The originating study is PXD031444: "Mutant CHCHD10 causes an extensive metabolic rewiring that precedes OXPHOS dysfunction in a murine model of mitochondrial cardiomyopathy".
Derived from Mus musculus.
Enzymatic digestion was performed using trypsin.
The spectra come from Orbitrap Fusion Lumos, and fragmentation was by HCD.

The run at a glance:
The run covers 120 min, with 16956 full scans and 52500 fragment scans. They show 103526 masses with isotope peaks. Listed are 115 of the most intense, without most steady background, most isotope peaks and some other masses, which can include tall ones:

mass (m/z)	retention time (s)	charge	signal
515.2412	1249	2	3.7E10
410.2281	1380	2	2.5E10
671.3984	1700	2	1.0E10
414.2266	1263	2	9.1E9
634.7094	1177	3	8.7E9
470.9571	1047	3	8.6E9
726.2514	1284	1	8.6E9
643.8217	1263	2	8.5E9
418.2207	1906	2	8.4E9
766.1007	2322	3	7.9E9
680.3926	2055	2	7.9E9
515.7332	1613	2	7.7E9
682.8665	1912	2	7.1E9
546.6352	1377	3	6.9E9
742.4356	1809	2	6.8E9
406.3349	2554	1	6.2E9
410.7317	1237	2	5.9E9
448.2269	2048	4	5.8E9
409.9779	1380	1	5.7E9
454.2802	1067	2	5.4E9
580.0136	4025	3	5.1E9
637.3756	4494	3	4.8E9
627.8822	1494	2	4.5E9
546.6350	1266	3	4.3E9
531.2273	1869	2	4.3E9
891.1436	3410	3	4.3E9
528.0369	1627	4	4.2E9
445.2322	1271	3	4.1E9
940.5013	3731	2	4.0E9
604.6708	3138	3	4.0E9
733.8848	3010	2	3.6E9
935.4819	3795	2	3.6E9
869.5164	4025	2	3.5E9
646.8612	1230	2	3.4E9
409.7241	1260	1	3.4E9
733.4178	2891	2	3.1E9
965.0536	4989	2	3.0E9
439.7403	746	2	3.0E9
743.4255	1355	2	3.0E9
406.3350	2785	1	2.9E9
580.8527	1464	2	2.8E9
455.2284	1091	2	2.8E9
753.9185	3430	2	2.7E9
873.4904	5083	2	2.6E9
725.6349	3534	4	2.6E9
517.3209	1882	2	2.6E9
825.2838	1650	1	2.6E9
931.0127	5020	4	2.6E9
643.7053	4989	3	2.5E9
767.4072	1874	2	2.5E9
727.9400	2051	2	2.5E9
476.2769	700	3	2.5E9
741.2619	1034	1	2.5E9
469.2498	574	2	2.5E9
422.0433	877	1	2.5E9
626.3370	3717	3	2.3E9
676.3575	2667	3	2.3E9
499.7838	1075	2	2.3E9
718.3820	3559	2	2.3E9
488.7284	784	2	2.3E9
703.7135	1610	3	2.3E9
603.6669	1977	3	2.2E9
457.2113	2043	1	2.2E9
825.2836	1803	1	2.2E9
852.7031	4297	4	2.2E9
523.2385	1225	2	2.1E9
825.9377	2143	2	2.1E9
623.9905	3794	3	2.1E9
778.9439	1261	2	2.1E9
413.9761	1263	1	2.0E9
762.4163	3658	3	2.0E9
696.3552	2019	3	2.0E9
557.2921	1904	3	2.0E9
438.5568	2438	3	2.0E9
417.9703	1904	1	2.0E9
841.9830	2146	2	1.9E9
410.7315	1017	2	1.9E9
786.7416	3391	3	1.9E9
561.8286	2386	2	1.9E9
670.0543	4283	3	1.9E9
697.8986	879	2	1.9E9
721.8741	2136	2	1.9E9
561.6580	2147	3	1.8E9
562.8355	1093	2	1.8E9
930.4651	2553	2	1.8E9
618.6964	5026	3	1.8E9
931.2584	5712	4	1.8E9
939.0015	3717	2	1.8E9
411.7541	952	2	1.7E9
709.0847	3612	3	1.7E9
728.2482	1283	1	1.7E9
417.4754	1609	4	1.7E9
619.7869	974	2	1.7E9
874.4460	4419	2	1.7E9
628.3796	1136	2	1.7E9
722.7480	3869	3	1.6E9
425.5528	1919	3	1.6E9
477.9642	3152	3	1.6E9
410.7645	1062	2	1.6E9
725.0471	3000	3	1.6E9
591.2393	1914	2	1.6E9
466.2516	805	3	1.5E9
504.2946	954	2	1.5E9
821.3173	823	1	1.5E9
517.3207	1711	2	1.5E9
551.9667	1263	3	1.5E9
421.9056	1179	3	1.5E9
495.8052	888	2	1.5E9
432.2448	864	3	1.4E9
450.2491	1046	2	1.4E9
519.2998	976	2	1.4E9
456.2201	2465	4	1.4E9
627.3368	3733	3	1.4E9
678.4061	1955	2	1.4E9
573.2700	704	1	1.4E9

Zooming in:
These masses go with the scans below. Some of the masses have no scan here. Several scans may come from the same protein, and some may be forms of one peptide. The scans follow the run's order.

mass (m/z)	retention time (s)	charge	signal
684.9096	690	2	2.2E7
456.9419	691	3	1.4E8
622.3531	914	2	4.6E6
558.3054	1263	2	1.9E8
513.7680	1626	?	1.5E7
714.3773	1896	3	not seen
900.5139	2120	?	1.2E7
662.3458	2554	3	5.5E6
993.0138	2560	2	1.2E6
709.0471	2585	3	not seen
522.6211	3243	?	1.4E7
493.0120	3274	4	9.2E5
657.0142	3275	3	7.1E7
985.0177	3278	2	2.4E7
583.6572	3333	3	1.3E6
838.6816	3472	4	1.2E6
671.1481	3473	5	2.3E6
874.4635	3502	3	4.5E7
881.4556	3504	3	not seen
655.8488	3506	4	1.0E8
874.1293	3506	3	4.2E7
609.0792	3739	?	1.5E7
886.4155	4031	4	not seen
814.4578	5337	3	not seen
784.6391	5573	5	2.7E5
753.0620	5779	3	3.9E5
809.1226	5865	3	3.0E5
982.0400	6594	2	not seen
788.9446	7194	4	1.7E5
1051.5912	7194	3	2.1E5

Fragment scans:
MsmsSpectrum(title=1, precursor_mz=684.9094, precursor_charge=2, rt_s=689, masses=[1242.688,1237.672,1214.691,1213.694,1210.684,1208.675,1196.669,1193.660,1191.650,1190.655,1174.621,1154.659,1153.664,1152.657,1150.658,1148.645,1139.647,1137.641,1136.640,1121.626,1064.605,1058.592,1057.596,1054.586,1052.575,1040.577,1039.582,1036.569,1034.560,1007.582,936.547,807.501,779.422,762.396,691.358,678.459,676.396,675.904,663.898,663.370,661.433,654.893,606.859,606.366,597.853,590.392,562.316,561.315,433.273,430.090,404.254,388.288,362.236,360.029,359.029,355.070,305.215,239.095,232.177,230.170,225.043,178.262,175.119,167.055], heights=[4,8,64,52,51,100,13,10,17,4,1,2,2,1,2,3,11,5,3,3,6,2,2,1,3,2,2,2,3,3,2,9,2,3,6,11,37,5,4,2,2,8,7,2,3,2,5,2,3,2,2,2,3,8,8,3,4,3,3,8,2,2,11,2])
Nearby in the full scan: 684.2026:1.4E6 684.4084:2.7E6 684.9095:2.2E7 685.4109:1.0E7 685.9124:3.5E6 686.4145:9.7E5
Fragment ions:
175.119: y(1)+ +R
678.459: y(3)+ +AK(tmtpro)
807.501: y(4)+ +E
404.254: y(4)++
936.547: y(5)+ +E
1007.582: y(6)+ +A
362.236: b(1)+ +(tmtpro)-G
433.273: b(2)+ +A
562.316: b(3)+ +E
691.358: b(4)+ +E
762.396: b(5)+ +A
597.853: b(6)++ +K(tmtpro)
590.392: y(2)-NH3+
661.433: y(3)-NH3+
675.904: precursor-H2O++
676.396: precursor-NH3++
305.215: tag ion
Putative IDs:
- (tmtpro)-GAEEAK(tmtpro)R (prob. 99%)
From: Phosphoglycerate mutase 2 (Pgam2, O70250)

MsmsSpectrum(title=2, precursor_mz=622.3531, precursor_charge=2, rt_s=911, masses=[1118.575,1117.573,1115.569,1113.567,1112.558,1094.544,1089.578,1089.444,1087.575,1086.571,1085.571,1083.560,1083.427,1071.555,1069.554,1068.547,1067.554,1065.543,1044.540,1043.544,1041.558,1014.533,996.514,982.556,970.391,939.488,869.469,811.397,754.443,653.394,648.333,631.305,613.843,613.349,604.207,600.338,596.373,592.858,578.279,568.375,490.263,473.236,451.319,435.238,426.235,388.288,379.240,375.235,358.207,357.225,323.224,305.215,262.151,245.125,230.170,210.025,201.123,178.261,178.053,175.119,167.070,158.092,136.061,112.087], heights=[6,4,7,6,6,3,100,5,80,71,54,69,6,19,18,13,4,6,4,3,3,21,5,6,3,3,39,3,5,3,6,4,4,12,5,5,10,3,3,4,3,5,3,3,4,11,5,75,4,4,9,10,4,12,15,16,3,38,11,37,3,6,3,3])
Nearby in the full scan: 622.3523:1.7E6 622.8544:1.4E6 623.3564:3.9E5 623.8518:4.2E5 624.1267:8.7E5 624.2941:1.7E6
Fragment ions:
175.119: y(1)+ +R
262.151: y(2)+ +S
375.235: y(3)+ +L
490.263: y(4)+ +D
648.333: y(6)+ +GT
811.397: y(7)+ +Y
596.373: b(2)+ +(tmtpro)-KY
653.394: b(3)+ +G
754.443: b(4)+ +T
869.469: b(5)+ +D
435.238: b(5)++
982.556: b(6)+ +L
158.092: y(1)-NH3+
245.125: y(2)-NH3+
357.225: y(3)-H2O+
358.207: y(3)-NH3+
473.236: y(4)-NH3+
631.305: y(6)-NH3+
426.235: b(5)-H2O++
568.375: a(2)+
613.349: precursor-H2O++
613.843: precursor-NH3++
112.087: imm. R-NH3
305.215: tag ion
Putative IDs:
- (tmtpro)-KYGTDLSR (prob. 50%)
- K(tmtpro)YGTDLSR (prob. 45%)
The doubt is over which residue is modified.
From: Sodium/potassium-transporting ATPase subunit alpha-1 (Atp1a1, Q8VDN2)

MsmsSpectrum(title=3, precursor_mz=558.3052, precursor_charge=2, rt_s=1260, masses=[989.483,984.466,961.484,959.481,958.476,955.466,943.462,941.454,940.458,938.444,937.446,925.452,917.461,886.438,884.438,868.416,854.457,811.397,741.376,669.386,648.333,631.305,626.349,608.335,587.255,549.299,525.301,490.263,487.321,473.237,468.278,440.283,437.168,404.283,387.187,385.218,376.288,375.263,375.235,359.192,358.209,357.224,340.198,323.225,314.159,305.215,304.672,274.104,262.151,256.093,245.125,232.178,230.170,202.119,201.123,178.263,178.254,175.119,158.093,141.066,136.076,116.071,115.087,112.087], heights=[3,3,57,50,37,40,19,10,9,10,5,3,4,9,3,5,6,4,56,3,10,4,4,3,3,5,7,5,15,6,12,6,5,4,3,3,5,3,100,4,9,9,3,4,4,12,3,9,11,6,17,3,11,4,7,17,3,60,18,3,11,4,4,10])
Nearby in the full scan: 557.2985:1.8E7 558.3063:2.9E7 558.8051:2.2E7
Fragment ions:
175.119: y(1)+ +R
262.151: y(2)+ +S
375.235: y(3)+ +L
490.263: y(4)+ +D
648.333: y(6)+ +GT
468.278: b(1)+ +(tmtpro)-Y
525.301: b(2)+ +G
626.349: b(3)+ +T
741.376: b(4)+ +D
854.457: b(5)+ +L
158.093: y(1)-NH3+
245.125: y(2)-NH3+
357.224: y(3)-H2O+
358.209: y(3)-NH3+
473.237: y(4)-NH3+
631.305: y(6)-NH3+
608.335: b(3)-H2O+
440.283: a(1)+
549.299: precursor-H2O++
201.123: int. LS
256.093: int. GTD-H2O
274.104: int. GTD
387.187: int. GTDL
112.087: imm. R-NH3
136.076: imm. Y
305.215: tag ion
Putative IDs:
- (tmtpro)-YGTDLSR (prob. 99%)
From: Sodium/potassium-transporting ATPase subunit alpha-1 (Atp1a1, Q8VDN2)

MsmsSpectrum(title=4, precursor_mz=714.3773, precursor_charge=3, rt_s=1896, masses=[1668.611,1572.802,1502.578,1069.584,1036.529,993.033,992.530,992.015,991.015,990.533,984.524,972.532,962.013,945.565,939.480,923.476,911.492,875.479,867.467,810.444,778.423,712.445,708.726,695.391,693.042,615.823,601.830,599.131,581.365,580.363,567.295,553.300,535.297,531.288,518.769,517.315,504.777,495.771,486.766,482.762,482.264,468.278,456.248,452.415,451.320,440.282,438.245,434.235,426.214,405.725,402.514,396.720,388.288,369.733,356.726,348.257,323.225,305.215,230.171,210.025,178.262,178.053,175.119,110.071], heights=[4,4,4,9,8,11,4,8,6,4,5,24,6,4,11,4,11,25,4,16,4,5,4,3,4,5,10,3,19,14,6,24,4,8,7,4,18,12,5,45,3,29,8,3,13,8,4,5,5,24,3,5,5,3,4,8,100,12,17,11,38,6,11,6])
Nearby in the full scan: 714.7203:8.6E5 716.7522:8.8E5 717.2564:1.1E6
Fragment ions:
451.320: y(1)+ +K(tmtpro)
580.363: y(2)+ +E
695.391: y(3)+ +D
939.480: y(5)+ +PM(ox)
1036.529: y(6)+ +P
518.769: y(6)++
567.295: y(7)++ +P
615.823: y(8)++ +P
810.444: b(4)+
405.725: b(4)++
911.492: b(5)+ +T
456.248: b(5)++
504.777: b(6)++ +P
553.300: b(7)++ +P
601.830: b(8)++ +P
778.423: y(4)-CH4SO+
875.479: y(5)-CH4SO+
972.532: y(6)-CH4SO+
486.766: y(6)-CH4SO++
1069.584: y(7)-CH4SO+
535.297: y(7)-CH4SO++
396.720: b(4)-H2O++
990.533: b(6)-H2O+
495.771: b(6)-H2O++
693.042: precursor-CH4SO+++
305.215: tag ion
Putative IDs:
- (tmtpro)-RSFDTPPPPM(ox)DEK(tmtpro) (prob. 99%)
From: Phosphoglycerate mutase 2 (Pgam2, O70250)

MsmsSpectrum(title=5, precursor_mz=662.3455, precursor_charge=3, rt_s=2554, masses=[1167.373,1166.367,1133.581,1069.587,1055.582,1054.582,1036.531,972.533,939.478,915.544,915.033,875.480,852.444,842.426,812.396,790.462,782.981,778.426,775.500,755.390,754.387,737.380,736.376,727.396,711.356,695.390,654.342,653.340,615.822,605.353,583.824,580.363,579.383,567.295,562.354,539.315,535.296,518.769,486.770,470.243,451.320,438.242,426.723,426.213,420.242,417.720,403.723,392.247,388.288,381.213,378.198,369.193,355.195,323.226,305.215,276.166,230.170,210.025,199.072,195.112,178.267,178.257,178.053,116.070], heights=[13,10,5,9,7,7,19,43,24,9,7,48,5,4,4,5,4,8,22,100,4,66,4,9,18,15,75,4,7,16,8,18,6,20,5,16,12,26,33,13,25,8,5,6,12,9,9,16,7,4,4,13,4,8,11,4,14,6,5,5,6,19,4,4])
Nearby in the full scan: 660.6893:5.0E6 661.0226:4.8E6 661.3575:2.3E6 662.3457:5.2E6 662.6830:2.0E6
Relative to scan 4, this peptide measures about 156.10 Da lighter. The peaks in common include that scan's y(1)+, y(2)+, y(3)+, y(5)+, y(6)+, y(6)++, y(7)++ and y(8)++. Moved by the same mass: that scan's b(4)+ to 654.342 (b(3)+ here), b(5)+ to 755.390 (b(4)+ here).
Fragment ions:
451.320: y(1)+ +K(tmtpro)
580.363: y(2)+ +E
695.390: y(3)+ +D
842.426: y(4)+ +M(ox)
939.478: y(5)+ +P
470.243: y(5)++
1036.531: y(6)+ +P
518.769: y(6)++
1133.581: y(7)+ +P
567.295: y(7)++
615.822: y(8)++ +P
392.247: b(1)+ +(tmtpro)-S
539.315: b(2)+ +F
654.342: b(3)+ +D
755.390: b(4)+ +T
852.444: b(5)+ +P
562.354: y(2)-H2O+
778.426: y(4)-CH4SO+
875.480: y(5)-CH4SO+
438.242: y(5)-CH4SO++
972.533: y(6)-CH4SO+
486.770: y(6)-CH4SO++
1069.587: y(7)-CH4SO+
535.296: y(7)-CH4SO++
583.824: y(8)-CH4SO++
737.380: b(4)-H2O+
727.396: a(4)+
195.112: int. PP
305.215: tag ion
Putative IDs:
- (tmtpro)-SFDTPPPPM(ox)DEK(tmtpro) (prob. 99%)
From: Phosphoglycerate mutase 2 (Pgam2, O70250)

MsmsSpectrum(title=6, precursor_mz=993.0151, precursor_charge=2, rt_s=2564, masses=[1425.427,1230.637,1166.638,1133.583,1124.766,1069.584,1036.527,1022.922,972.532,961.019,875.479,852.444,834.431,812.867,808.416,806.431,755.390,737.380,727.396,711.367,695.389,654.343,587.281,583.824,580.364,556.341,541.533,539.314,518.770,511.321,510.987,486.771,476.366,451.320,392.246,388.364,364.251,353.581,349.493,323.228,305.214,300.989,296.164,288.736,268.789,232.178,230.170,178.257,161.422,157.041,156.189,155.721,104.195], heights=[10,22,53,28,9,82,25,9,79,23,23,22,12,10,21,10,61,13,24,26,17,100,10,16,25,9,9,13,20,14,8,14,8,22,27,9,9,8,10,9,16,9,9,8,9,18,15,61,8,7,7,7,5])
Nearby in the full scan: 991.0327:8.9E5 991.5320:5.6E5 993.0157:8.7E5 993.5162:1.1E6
The same neutral mass as scan 5, at another charge and at about the same time. The peaks in common include scan 5's b(4)+, b(5)+, y(1)+, y(2)+, y(3)+, y(6)+, y(6)++ and y(7)+.
Fragment ions:
451.320: y(1)+ +K(tmtpro)
580.364: y(2)+ +E
695.389: y(3)+ +D
1036.527: y(6)+ +PPM(ox)
518.770: y(6)++
1133.583: y(7)+ +P
1230.637: y(8)+ +P
392.246: b(1)+ +(tmtpro)-S
539.314: b(2)+ +F
654.343: b(3)+ +D
755.390: b(4)+ +T
852.444: b(5)+ +P
875.479: y(5)-CH4SO+
972.532: y(6)-CH4SO+
486.771: y(6)-CH4SO++
1069.584: y(7)-CH4SO+
1166.638: y(8)-CH4SO+
737.380: b(4)-H2O+
834.431: b(5)-H2O+
364.251: a(1)+
511.321: a(2)+
727.396: a(4)+
961.019: precursor-CH4SO++
305.214: tag ion
Putative IDs:
- (tmtpro)-SFDTPPPPM(ox)DEK(tmtpro) (prob. 99%)
From: Phosphoglycerate mutase 2 (Pgam2, O70250)

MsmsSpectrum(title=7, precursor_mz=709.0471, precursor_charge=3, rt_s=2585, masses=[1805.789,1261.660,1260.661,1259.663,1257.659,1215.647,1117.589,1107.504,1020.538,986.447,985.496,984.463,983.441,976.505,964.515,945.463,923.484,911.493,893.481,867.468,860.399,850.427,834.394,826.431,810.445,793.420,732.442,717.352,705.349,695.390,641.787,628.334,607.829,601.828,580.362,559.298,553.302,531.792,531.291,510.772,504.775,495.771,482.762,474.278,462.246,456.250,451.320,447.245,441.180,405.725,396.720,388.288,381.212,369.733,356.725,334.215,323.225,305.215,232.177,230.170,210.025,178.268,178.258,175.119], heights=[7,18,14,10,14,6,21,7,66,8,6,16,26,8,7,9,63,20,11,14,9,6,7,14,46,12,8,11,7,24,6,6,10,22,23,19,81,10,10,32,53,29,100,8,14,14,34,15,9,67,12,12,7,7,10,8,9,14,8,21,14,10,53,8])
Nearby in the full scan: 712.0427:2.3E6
Compared with scan 4, the neutral mass is about 15.99 Da lighter. Recurring here: that scan's b(5)+, b(5)++, b(6)++, b(7)++, b(8)++, y(1)+, y(2)+ and y(3)+. Moved by the same mass, divided by the ion's charge: scan 4's y(5)+ to 923.484, y(6)+ to 1020.538, y(6)++ to 510.772, y(7)++ to 559.298, y(8)++ to 607.829.
Fragment ions:
451.320: y(1)+ +K(tmtpro)
580.362: y(2)+ +E
695.390: y(3)+ +D
826.431: y(4)+ +M
923.484: y(5)+ +P
462.246: y(5)++
1020.538: y(6)+ +P
510.772: y(6)++
1117.589: y(7)+ +P
559.298: y(7)++
607.829: y(8)++ +P
810.445: b(4)+
405.725: b(4)++
911.493: b(5)+ +T
456.250: b(5)++
504.775: b(6)++ +P
553.302: b(7)++ +P
601.828: b(8)++ +P
793.420: b(4)-NH3+
396.720: b(4)-H2O++
893.481: b(5)-H2O+
447.245: b(5)-H2O++
495.771: b(6)-H2O++
441.180: int. PPMD
305.215: tag ion
Putative IDs:
- (tmtpro)-RSFDTPPPPMDEK(tmtpro) (prob. 99%)
From: Phosphoglycerate mutase 2 (Pgam2, O70250)

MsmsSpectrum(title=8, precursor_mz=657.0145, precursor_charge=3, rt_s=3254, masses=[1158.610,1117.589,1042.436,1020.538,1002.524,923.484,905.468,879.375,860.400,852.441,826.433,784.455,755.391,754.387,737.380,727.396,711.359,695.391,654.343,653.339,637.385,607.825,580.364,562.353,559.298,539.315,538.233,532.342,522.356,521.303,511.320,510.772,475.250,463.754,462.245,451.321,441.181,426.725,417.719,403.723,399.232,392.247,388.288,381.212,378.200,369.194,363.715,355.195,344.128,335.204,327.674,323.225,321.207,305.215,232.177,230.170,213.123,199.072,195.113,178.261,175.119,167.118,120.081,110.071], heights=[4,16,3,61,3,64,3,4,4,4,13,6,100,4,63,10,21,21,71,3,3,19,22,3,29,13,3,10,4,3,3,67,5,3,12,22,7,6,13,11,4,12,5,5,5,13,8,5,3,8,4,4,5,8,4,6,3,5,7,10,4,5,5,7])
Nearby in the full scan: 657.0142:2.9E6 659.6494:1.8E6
Relative to scan 5, this peptide measures about 15.99 Da lighter. The peaks in common include scan 5's b(1)+, b(2)+, b(3)+, b(4)+, b(5)+, y(1)+, y(2)+ and y(3)+. Moved by the same mass, divided by the ion's charge: that scan's y(4)+ to 826.433, y(5)+ to 923.484, y(5)++ to 462.245, y(6)+ to 1020.538, y(6)++ to 510.772.
Fragment ions:
451.321: y(1)+ +K(tmtpro)
580.364: y(2)+ +E
695.391: y(3)+ +D
826.433: y(4)+ +M
923.484: y(5)+ +P
462.245: y(5)++
1020.538: y(6)+ +P
510.772: y(6)++
1117.589: y(7)+ +P
559.298: y(7)++
607.825: y(8)++ +P
392.247: b(1)+ +(tmtpro)-S
539.315: b(2)+ +F
654.343: b(3)+ +D
755.391: b(4)+ +T
852.441: b(5)+ +P
562.353: y(2)-H2O+
905.468: y(5)-H2O+
1002.524: y(6)-H2O+
521.303: b(2)-H2O+
737.380: b(4)-H2O+
511.320: a(2)+
727.396: a(4)+
167.118: int. PP-CO
195.113: int. PP
344.128: int. PMD
441.181: int. PPMD
538.233: int. PPPMD
120.081: imm. F
305.215: tag ion
Putative IDs:
- (tmtpro)-SFDTPPPPMDEK(tmtpro) (prob. 99%)
From: Phosphoglycerate mutase 2 (Pgam2, O70250)

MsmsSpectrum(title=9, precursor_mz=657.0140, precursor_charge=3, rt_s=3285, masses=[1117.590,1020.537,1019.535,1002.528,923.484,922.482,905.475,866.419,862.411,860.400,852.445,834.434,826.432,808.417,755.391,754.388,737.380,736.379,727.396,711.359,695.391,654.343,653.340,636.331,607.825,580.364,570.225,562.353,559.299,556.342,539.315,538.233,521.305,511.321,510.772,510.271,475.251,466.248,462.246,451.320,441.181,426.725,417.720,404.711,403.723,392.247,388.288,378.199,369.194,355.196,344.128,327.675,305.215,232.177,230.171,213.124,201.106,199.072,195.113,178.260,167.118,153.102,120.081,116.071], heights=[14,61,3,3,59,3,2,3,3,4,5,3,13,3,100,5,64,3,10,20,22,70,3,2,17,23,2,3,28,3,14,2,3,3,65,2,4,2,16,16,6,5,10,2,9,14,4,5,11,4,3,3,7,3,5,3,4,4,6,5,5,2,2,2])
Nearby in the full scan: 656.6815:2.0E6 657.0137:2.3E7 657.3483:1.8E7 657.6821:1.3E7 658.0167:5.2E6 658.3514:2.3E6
The same precursor as scan 8. Recurring here: scan 8's y(4)+, y(5)+, y(5)++, y(6)+, y(6)++, y(7)+, y(7)++ and y(8)++.
Fragment ions:
451.320: y(1)+ +K(tmtpro)
580.364: y(2)+ +E
695.391: y(3)+ +D
826.432: y(4)+ +M
923.484: y(5)+ +P
462.246: y(5)++
1020.537: y(6)+ +P
510.772: y(6)++
1117.590: y(7)+ +P
559.299: y(7)++
607.825: y(8)++ +P
392.247: b(1)+ +(tmtpro)-S
539.315: b(2)+ +F
654.343: b(3)+ +D
755.391: b(4)+ +T
852.445: b(5)+ +P
562.353: y(2)-H2O+
808.417: y(4)-H2O+
404.711: y(4)-H2O++
905.475: y(5)-H2O+
1002.528: y(6)-H2O+
521.305: b(2)-H2O+
636.331: b(3)-H2O+
737.380: b(4)-H2O+
834.434: b(5)-H2O+
511.321: a(2)+
727.396: a(4)+
167.118: int. PP-CO
195.113: int. PP
344.128: int. PMD
441.181: int. PPMD
538.233: int. PPPMD
570.225: int. PPMDE
120.081: imm. F
305.215: tag ion
Putative IDs:
- (tmtpro)-SFDTPPPPMDEK(tmtpro) (prob. 99%)
From: Phosphoglycerate mutase 2 (Pgam2, O70250)

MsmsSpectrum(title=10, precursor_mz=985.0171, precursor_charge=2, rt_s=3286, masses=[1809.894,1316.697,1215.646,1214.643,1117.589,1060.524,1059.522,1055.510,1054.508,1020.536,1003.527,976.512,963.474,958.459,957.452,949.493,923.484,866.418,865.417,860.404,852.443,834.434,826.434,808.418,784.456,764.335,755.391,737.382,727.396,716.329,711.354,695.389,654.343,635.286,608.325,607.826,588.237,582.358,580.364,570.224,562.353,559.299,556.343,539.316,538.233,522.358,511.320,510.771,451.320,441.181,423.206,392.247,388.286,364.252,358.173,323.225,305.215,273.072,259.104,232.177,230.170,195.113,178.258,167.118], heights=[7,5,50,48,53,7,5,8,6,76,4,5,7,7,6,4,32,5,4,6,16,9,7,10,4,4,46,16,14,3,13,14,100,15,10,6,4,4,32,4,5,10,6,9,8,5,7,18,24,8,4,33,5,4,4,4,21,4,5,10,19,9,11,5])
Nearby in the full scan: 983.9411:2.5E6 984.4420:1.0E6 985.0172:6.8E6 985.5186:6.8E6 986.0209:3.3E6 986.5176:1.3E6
Same neutral mass as scan 9, at another charge and at about the same time. Recurring here: that scan's y(3)+, y(4)+, y(5)+, y(6)+, y(6)++, y(7)+, y(7)++ and y(8)++.
Fragment ions:
451.320: y(1)+ +K(tmtpro)
580.364: y(2)+ +E
695.389: y(3)+ +D
826.434: y(4)+ +M
923.484: y(5)+ +P
1020.536: y(6)+ +P
510.771: y(6)++
1117.589: y(7)+ +P
559.299: y(7)++
1214.643: y(8)+ +P
607.826: y(8)++
392.247: b(1)+ +(tmtpro)-S
539.316: b(2)+ +F
654.343: b(3)+ +D
755.391: b(4)+ +T
852.443: b(5)+ +P
949.493: b(6)+ +P
562.353: y(2)-H2O+
808.418: y(4)-H2O+
737.382: b(4)-H2O+
834.434: b(5)-H2O+
364.252: a(1)+
511.320: a(2)+
727.396: a(4)+
976.512: precursor-NH3++
167.118: int. PP-CO
195.113: int. PP
423.206: int. PPPM
441.181: int. PPMD
538.233: int. PPPMD
570.224: int. PPMDE
635.286: int. PPPPMD
305.215: tag ion
1215.646: y(8)+ 13C
Putative IDs:
- (tmtpro)-SFDTPPPPMDEK(tmtpro) (prob. 99%)
From: Phosphoglycerate mutase 2 (Pgam2, O70250)

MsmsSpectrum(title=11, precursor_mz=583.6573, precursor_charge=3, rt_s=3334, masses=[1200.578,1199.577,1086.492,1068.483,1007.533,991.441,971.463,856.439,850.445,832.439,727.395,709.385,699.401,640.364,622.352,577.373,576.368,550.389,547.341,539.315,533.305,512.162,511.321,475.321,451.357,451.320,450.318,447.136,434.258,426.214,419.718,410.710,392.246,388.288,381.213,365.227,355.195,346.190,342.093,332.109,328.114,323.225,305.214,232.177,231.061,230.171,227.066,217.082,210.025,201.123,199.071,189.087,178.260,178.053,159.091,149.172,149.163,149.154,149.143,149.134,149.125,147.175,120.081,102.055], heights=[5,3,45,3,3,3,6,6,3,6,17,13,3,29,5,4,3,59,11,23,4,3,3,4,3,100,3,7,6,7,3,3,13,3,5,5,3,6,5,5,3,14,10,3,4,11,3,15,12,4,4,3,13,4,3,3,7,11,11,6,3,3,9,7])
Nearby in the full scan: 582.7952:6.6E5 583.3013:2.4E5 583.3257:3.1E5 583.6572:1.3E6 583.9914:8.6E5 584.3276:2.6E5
Fragment ions:
451.320: y(1)+ +K(tmtpro)
550.389: y(2)+ +V
392.246: b(1)+ +(tmtpro)-S
539.315: b(2)+ +F
640.364: b(3)+ +T
727.395: b(4)+ +S
856.439: b(5)+ +E
971.463: b(6)+ +D
1086.492: b(7)+ +D
1199.577: b(8)+ +L
622.352: b(3)-H2O+
709.385: b(4)-H2O+
1068.483: b(7)-H2O+
511.321: a(2)+
699.401: a(4)+
189.087: int. TS
199.071: int. SE-H2O
217.082: int. SE
231.061: int. DD
332.109: int. SED
447.136: int. SEDD
102.055: imm. E
120.081: imm. F
305.214: tag ion
1200.578: b(8)+ 13C
Putative IDs:
- (tmtpro)-SFTSEDDLVK(tmtpro) (prob. 99%)
From: AP-3 complex subunit beta-1 (Ap3b1, Q9Z1T1)

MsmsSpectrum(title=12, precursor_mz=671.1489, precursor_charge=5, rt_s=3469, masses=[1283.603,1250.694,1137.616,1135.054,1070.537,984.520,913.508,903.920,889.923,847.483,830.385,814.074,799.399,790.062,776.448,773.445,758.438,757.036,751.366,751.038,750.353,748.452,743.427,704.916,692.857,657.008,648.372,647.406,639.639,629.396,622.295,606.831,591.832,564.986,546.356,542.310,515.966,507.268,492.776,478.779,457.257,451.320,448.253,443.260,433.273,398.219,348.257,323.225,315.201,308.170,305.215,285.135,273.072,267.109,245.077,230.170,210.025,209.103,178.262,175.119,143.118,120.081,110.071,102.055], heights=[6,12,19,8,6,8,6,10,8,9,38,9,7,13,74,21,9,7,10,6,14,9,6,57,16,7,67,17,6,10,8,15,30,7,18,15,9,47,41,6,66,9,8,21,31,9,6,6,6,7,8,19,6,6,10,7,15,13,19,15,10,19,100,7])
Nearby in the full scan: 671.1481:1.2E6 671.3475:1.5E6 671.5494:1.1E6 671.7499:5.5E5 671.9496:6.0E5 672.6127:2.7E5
Fragment ions:
175.119: y(1)+ +R
507.268: y(4)+ +GQF
622.295: y(5)+ +D
750.353: y(6)+ +Q
591.832: y(7)++ +K(tmtpro)
648.372: y(8)++ +L
704.916: y(9)++ +I
773.445: y(10)++ +H
515.966: y(10)+++
564.986: y(11)+++ +F
1070.537: y(15)++
1135.054: y(16)++ +E
757.036: y(16)+++
790.062: y(17)+++ +V
433.273: b(1)+ +(tmtpro)-Q
546.356: b(2)+ +L
647.406: b(3)+ +T
776.448: b(4)+ +E
913.508: b(5)+ +H
457.257: b(5)++
492.776: b(6)++ +A
542.310: b(7)++ +V
606.831: b(8)++ +E
692.857: b(10)++ +GD
830.385: b(12)++ +C(cam)D
903.920: b(13)++ +F
629.396: b(3)-H2O+
758.438: b(4)-H2O+
448.253: b(5)-H2O++
748.452: a(4)+
209.103: int. HA
267.109: int. EH
285.135: int. FH
308.170: int. HAV
398.219: int. FHI
102.055: imm. E
110.071: imm. H
120.081: imm. F
305.215: tag ion
Putative IDs:
- (tmtpro)-QLTEHAVEGDC(cam)DFHILK(tmtpro)QDGQFR (prob. 99%)
From: Alpha-2-HS-glycoprotein (Ahsg, P29699)

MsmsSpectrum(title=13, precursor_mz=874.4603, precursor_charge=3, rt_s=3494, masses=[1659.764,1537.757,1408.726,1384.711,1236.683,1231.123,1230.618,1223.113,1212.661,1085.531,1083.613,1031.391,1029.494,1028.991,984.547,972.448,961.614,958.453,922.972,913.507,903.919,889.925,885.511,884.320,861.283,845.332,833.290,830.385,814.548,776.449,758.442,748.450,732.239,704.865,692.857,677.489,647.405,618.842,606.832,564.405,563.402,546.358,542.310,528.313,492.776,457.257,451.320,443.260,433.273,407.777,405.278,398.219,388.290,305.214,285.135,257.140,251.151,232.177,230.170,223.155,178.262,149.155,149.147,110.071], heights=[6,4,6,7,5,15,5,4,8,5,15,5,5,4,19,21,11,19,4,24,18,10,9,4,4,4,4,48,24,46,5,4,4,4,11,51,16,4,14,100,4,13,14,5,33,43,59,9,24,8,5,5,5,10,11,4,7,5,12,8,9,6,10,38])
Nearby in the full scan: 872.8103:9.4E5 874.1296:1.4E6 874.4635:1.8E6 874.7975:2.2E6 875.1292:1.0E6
Fragment ions:
451.320: y(1)+ +K(tmtpro)
564.405: y(2)+ +L
677.489: y(3)+ +I
814.548: y(4)+ +H
407.777: y(4)++
961.614: y(5)+ +F
1236.683: y(7)+ +C(cam)D
618.842: y(7)++
1408.726: y(9)+ +GD
704.865: y(9)++
1537.757: y(10)+ +E
922.972: y(13)++ +HAV
433.273: b(1)+ +(tmtpro)-Q
546.358: b(2)+ +L
647.405: b(3)+ +T
776.449: b(4)+ +E
913.507: b(5)+ +H
457.257: b(5)++
984.547: b(6)+ +A
492.776: b(6)++
1083.613: b(7)+ +V
542.310: b(7)++
1212.661: b(8)+ +E
606.832: b(8)++
1384.711: b(10)+ +GD
692.857: b(10)++
1659.764: b(12)+ +C(cam)D
830.385: b(12)++
903.919: b(13)++ +F
972.448: b(14)++ +H
1028.991: b(15)++ +I
1085.531: b(16)++ +L
1029.494: y(15)-NH3++
758.442: b(4)-H2O+
405.278: a(1)+
748.450: a(4)+
885.511: a(5)+
223.155: int. HI-CO
251.151: int. HI
257.140: int. FH-CO
285.135: int. FH
398.219: int. FHI
110.071: imm. H
305.214: tag ion
Putative IDs:
- (tmtpro)-QLTEHAVEGDC(cam)DFHILK(tmtpro) at M+1 (prob. 99%)
From: Alpha-2-HS-glycoprotein (Ahsg, P29699)

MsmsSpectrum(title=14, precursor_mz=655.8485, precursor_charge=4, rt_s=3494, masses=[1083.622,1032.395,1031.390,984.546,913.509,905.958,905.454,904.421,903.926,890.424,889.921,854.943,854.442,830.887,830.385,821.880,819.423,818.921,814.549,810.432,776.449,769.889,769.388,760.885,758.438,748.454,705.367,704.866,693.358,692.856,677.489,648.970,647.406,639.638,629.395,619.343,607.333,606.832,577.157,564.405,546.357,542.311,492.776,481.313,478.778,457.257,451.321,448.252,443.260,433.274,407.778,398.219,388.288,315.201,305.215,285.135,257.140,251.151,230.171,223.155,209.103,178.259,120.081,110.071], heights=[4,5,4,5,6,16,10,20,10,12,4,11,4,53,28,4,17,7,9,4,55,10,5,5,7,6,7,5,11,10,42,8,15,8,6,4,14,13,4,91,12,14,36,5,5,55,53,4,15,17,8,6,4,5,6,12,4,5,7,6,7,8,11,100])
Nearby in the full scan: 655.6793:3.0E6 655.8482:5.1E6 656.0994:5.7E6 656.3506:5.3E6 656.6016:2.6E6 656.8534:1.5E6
Relative to scan 12, the neutral mass is about 731.34 Da lighter. Recurring here: scan 12's b(5)+, b(5)++, b(6)++, b(7)++, b(8)++, b(10)++, b(12)++ and b(13)++. Shifted by that mass, divided by the ion's charge: scan 12's y(10)++ to 407.778 (y(4)++ here), y(15)++ to 704.866 (y(9)++ here), y(16)++ to 769.388 (y(10)++ here).
Fragment ions:
451.321: y(1)+ +K(tmtpro)
564.405: y(2)+ +L
677.489: y(3)+ +I
814.549: y(4)+ +H
407.778: y(4)++
481.313: y(5)++ +F
704.866: y(9)++
769.388: y(10)++ +E
818.921: y(11)++ +V
854.442: y(12)++ +A
433.274: b(1)+ +(tmtpro)-Q
546.357: b(2)+ +L
647.406: b(3)+ +T
776.449: b(4)+ +E
913.509: b(5)+ +H
457.257: b(5)++
984.546: b(6)+ +A
492.776: b(6)++
1083.622: b(7)+ +V
542.311: b(7)++
606.832: b(8)++ +E
692.856: b(10)++ +GD
830.385: b(12)++ +C(cam)D
903.926: b(13)++ +F
629.395: b(3)-H2O+
758.438: b(4)-H2O+
448.252: b(5)-H2O++
748.454: a(4)+
209.103: int. HA
223.155: int. HI-CO
251.151: int. HI
257.140: int. FH-CO
285.135: int. FH
398.219: int. FHI
110.071: imm. H
120.081: imm. F
305.215: tag ion
607.333: b(8)++ 13C
693.358: b(10)++ 13C
705.367: y(9)++ 13C
830.887: b(12)++ 13C
904.421: b(13)++ 13C
Putative IDs:
- (tmtpro)-QLTEHAVEGDC(cam)DFHILK(tmtpro) (prob. 99%)
From: Alpha-2-HS-glycoprotein (Ahsg, P29699)

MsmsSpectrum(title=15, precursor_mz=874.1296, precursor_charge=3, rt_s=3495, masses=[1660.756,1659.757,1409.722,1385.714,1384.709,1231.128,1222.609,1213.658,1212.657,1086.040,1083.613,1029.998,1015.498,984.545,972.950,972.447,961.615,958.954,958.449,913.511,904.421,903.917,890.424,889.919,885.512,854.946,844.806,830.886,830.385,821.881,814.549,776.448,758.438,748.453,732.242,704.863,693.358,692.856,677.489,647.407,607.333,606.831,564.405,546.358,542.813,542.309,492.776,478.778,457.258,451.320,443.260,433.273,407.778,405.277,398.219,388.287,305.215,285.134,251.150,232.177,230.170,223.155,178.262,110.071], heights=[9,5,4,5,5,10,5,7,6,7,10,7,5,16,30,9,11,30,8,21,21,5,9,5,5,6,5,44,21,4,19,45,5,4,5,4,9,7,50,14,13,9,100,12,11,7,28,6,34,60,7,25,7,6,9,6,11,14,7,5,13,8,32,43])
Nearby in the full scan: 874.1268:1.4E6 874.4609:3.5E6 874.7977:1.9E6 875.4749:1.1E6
Same neutral mass as scan 14, at another charge and at about the same time. Shared peaks include scan 14's b(12)++, b(13)++, y(1)+, y(2)+, y(3)+, y(4)+, y(4)++ and y(9)++.
Fragment ions:
451.320: y(1)+ +K(tmtpro)
564.405: y(2)+ +L
677.489: y(3)+ +I
814.549: y(4)+ +H
407.778: y(4)++
961.615: y(5)+ +F
704.863: y(9)++
433.273: b(1)+ +(tmtpro)-Q
546.358: b(2)+ +L
647.407: b(3)+ +T
776.448: b(4)+ +E
913.511: b(5)+ +H
457.258: b(5)++
984.545: b(6)+ +A
492.776: b(6)++
1083.613: b(7)+ +V
542.309: b(7)++
1212.657: b(8)+ +E
606.831: b(8)++
1384.709: b(10)+ +GD
692.856: b(10)++
1659.757: b(12)+ +C(cam)D
830.385: b(12)++
903.917: b(13)++ +F
972.447: b(14)++ +H
1086.040: y(16)-NH3++
758.438: b(4)-H2O+
405.277: a(1)+
748.453: a(4)+
885.512: a(5)+
223.155: int. HI-CO
251.150: int. HI
285.134: int. FH
398.219: int. FHI
110.071: imm. H
305.215: tag ion
693.358: b(10)++ 13C
1213.658: b(8)+ 13C
1385.714: b(10)+ 13C
1660.756: b(12)+ 13C
Putative IDs:
- (tmtpro)-QLTEHAVEGDC(cam)DFHILK(tmtpro) (prob. 99%)
From: Alpha-2-HS-glycoprotein (Ahsg, P29699)

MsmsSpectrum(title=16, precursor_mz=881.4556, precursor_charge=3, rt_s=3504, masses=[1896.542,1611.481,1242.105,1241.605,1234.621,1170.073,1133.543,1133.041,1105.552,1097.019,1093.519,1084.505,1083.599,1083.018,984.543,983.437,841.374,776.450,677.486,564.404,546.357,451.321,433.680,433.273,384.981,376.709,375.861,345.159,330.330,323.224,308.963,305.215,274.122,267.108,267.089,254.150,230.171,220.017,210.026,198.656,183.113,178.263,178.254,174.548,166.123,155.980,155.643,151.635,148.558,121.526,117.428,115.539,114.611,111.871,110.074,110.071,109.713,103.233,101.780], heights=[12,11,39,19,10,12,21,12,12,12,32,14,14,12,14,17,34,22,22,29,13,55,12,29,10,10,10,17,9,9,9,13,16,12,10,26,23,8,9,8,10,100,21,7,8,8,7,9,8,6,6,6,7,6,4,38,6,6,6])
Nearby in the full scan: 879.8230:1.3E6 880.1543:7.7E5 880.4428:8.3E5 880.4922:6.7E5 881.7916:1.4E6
Compared with scan 15, this peptide measures about 21.98 Da heavier. The peaks in common include scan 15's b(1)+, b(2)+, b(4)+, b(6)+, b(7)+, y(1)+, y(2)+ and y(3)+. Moved by the same mass, divided by the ion's charge: that scan's b(8)+ to 1234.621, b(12)++ to 841.374, b(14)++ to 983.437.
Fragment ions:
451.321: y(1)+ +K(tmtpro)
564.404: y(2)+ +L
677.486: y(3)+ +I
1105.552: y(16)++
433.273: b(1)+ +(tmtpro)-Q
546.357: b(2)+ +L
776.450: b(4)+ +TE
984.543: b(6)+ +HA
1083.599: b(7)+ +V
1234.621: b(8)+ +E(na)
841.374: b(12)++
983.437: b(14)++ +FH
1097.019: y(16)-NH3++
110.071: imm. H
305.215: tag ion
Putative IDs:
- (tmtpro)-QLTEHAVEGDC(cam)DFHILK(tmtpro) and a sodium ion in place of a proton (+21.982 Da), position not fixed by the fragments (prob. 90%)
From: Alpha-2-HS-glycoprotein (Ahsg, P29699)

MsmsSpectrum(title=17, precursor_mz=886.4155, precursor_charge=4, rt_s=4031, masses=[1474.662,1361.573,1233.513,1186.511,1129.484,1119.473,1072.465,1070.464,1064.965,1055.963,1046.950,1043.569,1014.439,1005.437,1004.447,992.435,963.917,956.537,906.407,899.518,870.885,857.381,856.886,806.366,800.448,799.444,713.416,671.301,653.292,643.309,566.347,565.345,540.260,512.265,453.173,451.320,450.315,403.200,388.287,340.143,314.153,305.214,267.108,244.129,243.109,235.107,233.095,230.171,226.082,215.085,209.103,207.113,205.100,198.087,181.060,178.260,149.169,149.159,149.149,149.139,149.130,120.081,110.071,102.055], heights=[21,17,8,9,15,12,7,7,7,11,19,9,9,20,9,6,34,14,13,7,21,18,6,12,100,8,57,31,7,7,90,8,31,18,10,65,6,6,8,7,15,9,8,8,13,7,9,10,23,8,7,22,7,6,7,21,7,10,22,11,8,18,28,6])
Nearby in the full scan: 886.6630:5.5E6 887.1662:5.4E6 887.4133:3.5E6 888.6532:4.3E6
Fragment ions:
451.320: y(1)+ +K(tmtpro)
566.347: y(2)+ +D
713.416: y(3)+ +F
800.448: y(4)+ +S
899.518: y(5)+ +V
956.537: y(6)+ +G
1043.569: y(7)+ +S
233.095: b(2)+ +MT
403.200: b(4)+ +VA
540.260: b(5)+ +H
671.301: b(6)+ +M
857.381: b(7)+ +W
1004.447: b(8)+ +F
1119.473: b(9)+ +D
1233.513: b(10)+ +N
1361.573: b(11)+ +Q
1474.662: b(12)+ +I
806.366: b(13)++ +H
870.885: b(14)++ +E
906.407: b(15)++ +A
963.917: b(16)++ +D
1014.439: b(17)++ +T
1064.965: b(18)++ +T
1129.484: b(19)++ +E
1186.511: b(20)++ +N
215.085: b(2)-H2O+
314.153: b(3)-H2O+
653.292: b(6)-H2O+
1005.437: b(17)-H2O++
1055.963: b(18)-H2O++
205.100: a(2)+
512.265: a(5)+
643.309: a(6)+
207.113: int. SF-CO
209.103: int. AH
235.107: int. SF
243.109: int. NQ
244.129: int. SGV
267.108: int. HE
340.143: int. AHM
453.173: int. HEAD
102.055: imm. E
110.071: imm. H
120.081: imm. F
305.214: tag ion
Putative IDs:
- MTVAHMWFDNQIHEADTTENQSGVSFDK(tmtpro) (prob. 99%)
From: Sodium/potassium-transporting ATPase subunit alpha-1 (Atp1a1, Q8VDN2)

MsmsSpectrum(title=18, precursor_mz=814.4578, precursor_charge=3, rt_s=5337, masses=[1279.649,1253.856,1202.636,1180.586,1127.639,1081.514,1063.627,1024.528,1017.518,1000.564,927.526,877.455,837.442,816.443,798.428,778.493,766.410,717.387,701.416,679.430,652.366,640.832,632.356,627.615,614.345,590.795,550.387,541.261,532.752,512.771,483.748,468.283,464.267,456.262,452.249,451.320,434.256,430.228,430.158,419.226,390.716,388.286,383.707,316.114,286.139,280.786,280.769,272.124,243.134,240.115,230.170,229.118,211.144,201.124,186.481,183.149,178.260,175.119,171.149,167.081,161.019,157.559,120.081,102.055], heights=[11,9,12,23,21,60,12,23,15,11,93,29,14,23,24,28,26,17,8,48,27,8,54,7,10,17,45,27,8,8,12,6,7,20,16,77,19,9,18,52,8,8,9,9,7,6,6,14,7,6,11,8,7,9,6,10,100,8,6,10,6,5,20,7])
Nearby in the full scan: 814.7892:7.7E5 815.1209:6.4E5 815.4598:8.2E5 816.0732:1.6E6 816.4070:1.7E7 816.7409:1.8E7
Fragment ions:
451.320: y(1)+ +K(tmtpro)
550.387: y(2)+ +V
679.430: y(3)+ +E
778.493: y(4)+ +V
1063.627: y(7)+ +GDL
452.249: b(1)+ +(tmtpro)-M(ox)
652.366: b(3)+ +SI
766.410: b(4)+ +N
837.442: b(5)+ +A
1081.514: b(7)+ +ED
1180.586: b(8)+ +V
1279.649: b(9)+ +V
1017.518: b(7)-CH4SO+
272.124: int. VGD
286.139: int. GDL
316.114: int. AED
430.158: int. NAED
102.055: imm. E
Putative IDs:
- (tmtpro)-M(ox)SINAEDVVVGDLVEVK(tmtpro) (prob. 99%)
From: Sodium/potassium-transporting ATPase subunit alpha-1 (Atp1a1, Q8VDN2)

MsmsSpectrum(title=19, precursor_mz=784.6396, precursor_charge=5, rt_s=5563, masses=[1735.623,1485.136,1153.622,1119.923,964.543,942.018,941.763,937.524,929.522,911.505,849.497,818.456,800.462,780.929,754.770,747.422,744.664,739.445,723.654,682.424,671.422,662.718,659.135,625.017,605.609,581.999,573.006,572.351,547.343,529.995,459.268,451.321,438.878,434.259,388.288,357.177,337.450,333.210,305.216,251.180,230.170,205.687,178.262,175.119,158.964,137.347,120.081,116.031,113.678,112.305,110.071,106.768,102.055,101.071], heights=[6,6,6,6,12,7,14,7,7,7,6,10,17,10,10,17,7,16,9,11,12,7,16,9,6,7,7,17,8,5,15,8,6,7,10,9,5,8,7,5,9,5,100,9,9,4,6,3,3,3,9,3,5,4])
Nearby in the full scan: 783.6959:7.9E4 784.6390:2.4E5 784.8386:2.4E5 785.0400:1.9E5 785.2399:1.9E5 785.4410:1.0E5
Fragment ions:
175.119: y(1)+ +R
459.268: y(4)+ +GNL
572.351: y(5)+ +L
671.422: y(6)+ +V
800.462: y(7)+ +E
434.259: b(1)+ +(tmtpro)-E
547.343: b(2)+ +I
747.422: b(4)+ +AE
818.456: b(5)+ +A
682.424: b(7)++ +IK(tmtpro)
739.445: b(8)++ +N
581.999: b(10)+++ +HE
625.017: b(11)+++ +E
662.718: b(12)+++ +L
911.505: y(8)-NH3+
357.177: int. QEV
101.071: imm. Q
102.055: imm. E
110.071: imm. H
305.216: tag ion
Putative IDs:
- (tmtpro)-EIAEAIK(tmtpro)NHEELK(tmtpro)VDEETQEVLGNLR (prob. 99%)
From: 45 kDa calcium-binding protein (Sdf4, Q61112)

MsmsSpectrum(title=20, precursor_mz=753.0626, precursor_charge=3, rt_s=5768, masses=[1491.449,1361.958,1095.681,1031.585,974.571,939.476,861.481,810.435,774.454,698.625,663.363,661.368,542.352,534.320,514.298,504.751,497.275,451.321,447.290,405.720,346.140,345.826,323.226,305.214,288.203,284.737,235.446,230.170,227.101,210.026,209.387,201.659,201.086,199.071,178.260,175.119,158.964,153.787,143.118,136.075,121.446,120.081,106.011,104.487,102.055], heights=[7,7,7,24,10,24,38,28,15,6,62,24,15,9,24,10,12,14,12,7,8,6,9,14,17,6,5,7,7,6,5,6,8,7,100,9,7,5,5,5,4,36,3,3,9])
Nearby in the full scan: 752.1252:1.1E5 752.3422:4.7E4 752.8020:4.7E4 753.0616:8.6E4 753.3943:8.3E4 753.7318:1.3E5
Fragment ions:
175.119: y(1)+ +R
288.203: y(2)+ +L
514.298: y(4)+ +PE
661.368: y(5)+ +F
774.454: y(6)+ +L
861.481: y(7)+ +S
974.571: y(8)+ +I
1031.585: y(9)+ +G
447.290: b(2)+ +(tmtpro)-AA
534.320: b(3)+ +S
663.363: b(4)+ +E
810.435: b(5)+ +F
939.476: b(6)+ +E
497.275: y(4)-NH3+
201.086: int. AE
227.101: int. PE
102.055: imm. E
120.081: imm. F
305.214: tag ion
Putative IDs:
- (tmtpro)-AASEFESAEGISLFPELR (prob. 99%)
From: Calsyntenin-1 (Clstn1, Q9EPL2)

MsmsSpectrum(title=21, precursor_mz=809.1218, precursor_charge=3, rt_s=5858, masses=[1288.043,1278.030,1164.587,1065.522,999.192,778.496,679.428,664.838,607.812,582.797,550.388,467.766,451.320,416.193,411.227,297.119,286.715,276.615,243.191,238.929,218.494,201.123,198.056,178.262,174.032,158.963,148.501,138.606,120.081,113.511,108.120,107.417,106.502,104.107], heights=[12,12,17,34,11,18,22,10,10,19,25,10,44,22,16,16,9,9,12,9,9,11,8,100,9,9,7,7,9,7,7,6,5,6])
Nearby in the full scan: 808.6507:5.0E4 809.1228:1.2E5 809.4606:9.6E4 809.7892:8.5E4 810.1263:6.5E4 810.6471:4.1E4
Against scan 18, the neutral mass is about 16.01 Da lighter. Recurring here: that scan's y(1)+, y(2)+, y(3)+ and y(4)+. Moved by the same mass: that scan's b(7)+ to 1065.522, b(8)+ to 1164.587.
Fragment ions:
451.320: y(1)+ +K(tmtpro)
550.388: y(2)+ +V
679.428: y(3)+ +E
778.496: y(4)+ +V
1065.522: b(7)+
1164.587: b(8)+ +V
Putative IDs:
- (tmtpro)-MSINAEDVVVGDLVEVK(tmtpro) (prob. 90%)
From: Sodium/potassium-transporting ATPase subunit alpha-1 (Atp1a1, Q8VDN2)

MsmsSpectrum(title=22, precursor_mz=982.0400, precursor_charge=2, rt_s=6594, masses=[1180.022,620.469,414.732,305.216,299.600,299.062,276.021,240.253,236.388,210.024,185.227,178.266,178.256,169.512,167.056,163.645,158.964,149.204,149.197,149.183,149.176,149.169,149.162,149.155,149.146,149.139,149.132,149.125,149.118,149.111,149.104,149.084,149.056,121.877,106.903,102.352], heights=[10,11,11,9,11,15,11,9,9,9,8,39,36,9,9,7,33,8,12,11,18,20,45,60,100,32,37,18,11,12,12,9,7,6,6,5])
Fragment ions: nothing assigned
Putative IDs: no peptide assigned

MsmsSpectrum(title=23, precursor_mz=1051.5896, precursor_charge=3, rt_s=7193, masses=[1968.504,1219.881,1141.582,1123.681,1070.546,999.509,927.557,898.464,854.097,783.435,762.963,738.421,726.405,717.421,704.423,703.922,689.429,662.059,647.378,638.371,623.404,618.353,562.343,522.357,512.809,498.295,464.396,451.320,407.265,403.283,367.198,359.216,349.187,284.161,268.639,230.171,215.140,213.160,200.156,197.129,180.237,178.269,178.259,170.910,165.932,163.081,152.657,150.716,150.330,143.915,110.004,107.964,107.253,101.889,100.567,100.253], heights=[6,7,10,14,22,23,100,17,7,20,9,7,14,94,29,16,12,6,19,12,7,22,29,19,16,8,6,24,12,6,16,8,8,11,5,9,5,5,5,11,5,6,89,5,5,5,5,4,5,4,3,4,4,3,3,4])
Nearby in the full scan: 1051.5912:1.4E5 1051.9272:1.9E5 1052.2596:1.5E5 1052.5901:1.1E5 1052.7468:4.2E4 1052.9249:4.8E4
Fragment ions:
451.320: y(1)+ +K(tmtpro)
522.357: y(2)+ +A
623.404: y(3)+ +T
783.435: y(4)+ +C(cam)
898.464: y(5)+ +D
999.509: y(6)+ +T
1070.546: y(7)+ +A
1141.582: y(8)+ +A
618.353: b(3)+ +(tmtpro)-AQN
717.421: b(4)+ +V
927.557: b(6)+ +PL
1123.681: b(8)+ +PV
689.429: a(4)+
197.129: int. VP
213.160: int. LV
215.140: int. TL
284.161: int. PVS
407.265: int. VPLP
498.295: int. PVSTL
Putative IDs:
- (tmtpro)-AQNVPLPVSTLVEFVIAATDC(cam)TAK(tmtpro) (prob. 99%)
From: Alpha-2-HS-glycoprotein (Ahsg, P29699)

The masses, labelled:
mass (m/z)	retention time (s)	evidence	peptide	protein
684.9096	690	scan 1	(tmtpro)-GAEEAK(tmtpro)R	Pgam2
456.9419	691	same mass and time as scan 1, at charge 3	(tmtpro)-GAEEAK(tmtpro)R	Pgam2
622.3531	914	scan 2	(tmtpro)-KYGTDLSR (site uncertain)	Atp1a1
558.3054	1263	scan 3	(tmtpro)-YGTDLSR	Atp1a1
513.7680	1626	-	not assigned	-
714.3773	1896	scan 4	(tmtpro)-RSFDTPPPPM(ox)DEK(tmtpro)	Pgam2
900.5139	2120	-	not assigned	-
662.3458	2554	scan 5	(tmtpro)-SFDTPPPPM(ox)DEK(tmtpro)	Pgam2
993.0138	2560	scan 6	(tmtpro)-SFDTPPPPM(ox)DEK(tmtpro)	Pgam2
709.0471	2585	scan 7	(tmtpro)-RSFDTPPPPMDEK(tmtpro)	Pgam2
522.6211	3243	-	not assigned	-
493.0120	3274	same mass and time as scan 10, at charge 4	(tmtpro)-SFDTPPPPMDEK(tmtpro)	Pgam2
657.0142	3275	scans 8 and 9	(tmtpro)-SFDTPPPPMDEK(tmtpro)	Pgam2
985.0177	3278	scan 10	(tmtpro)-SFDTPPPPMDEK(tmtpro)	Pgam2
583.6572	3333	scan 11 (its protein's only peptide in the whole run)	(tmtpro)-SFTSEDDLVK(tmtpro)	Ap3b1 (rests on one peptide)
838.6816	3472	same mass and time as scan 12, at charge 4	(tmtpro)-QLTEHAVEGDC(cam)DFHILK(tmtpro)QDGQFR	Ahsg
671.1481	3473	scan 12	(tmtpro)-QLTEHAVEGDC(cam)DFHILK(tmtpro)QDGQFR	Ahsg
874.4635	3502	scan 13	(tmtpro)-QLTEHAVEGDC(cam)DFHILK(tmtpro) at M+1	Ahsg
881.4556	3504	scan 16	(tmtpro)-QLTEHAVEGDC(cam)DFHILK(tmtpro) with a sodium ion in place of a proton (+21.982 Da) (unlocalised)	Ahsg
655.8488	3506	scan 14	(tmtpro)-QLTEHAVEGDC(cam)DFHILK(tmtpro)	Ahsg
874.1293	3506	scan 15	(tmtpro)-QLTEHAVEGDC(cam)DFHILK(tmtpro)	Ahsg
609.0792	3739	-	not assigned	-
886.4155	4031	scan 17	MTVAHMWFDNQIHEADTTENQSGVSFDK(tmtpro)	Atp1a1
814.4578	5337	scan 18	(tmtpro)-M(ox)SINAEDVVVGDLVEVK(tmtpro)	Atp1a1
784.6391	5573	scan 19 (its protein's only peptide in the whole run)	(tmtpro)-EIAEAIK(tmtpro)NHEELK(tmtpro)VDEETQEVLGNLR	Sdf4 (rests on one peptide)
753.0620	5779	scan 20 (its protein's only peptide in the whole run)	(tmtpro)-AASEFESAEGISLFPELR	Clstn1 (rests on one peptide)
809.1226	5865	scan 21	(tmtpro)-MSINAEDVVVGDLVEVK(tmtpro)	Atp1a1
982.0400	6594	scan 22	not assigned	-
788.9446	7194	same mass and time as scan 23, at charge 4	(tmtpro)-AQNVPLPVSTLVEFVIAATDC(cam)TAK(tmtpro)	Ahsg
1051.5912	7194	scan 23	(tmtpro)-AQNVPLPVSTLVEFVIAATDC(cam)TAK(tmtpro)	Ahsg

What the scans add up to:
- Scans 1, 4, 5, 6, 7, 8, 9 and 10: 3 peptides of Phosphoglycerate mutase 2 (Pgam2, O70250). These scans cover residues 34-40 and 117-129 of its 253 residues.
- Scans 2, 3, 17, 18 and 21: 4 peptides of Sodium/potassium-transporting ATPase subunit alpha-1 (Atp1a1, Q8VDN2). These scans cover residues 54-61, 178-194 and 386-413 of its 1023 residues.
- Scans 12, 13, 14, 15, 16 and 23: 3 peptides of Alpha-2-HS-glycoprotein (Ahsg, P29699). These scans cover residues 104-126 and 188-211 of its 345 residues.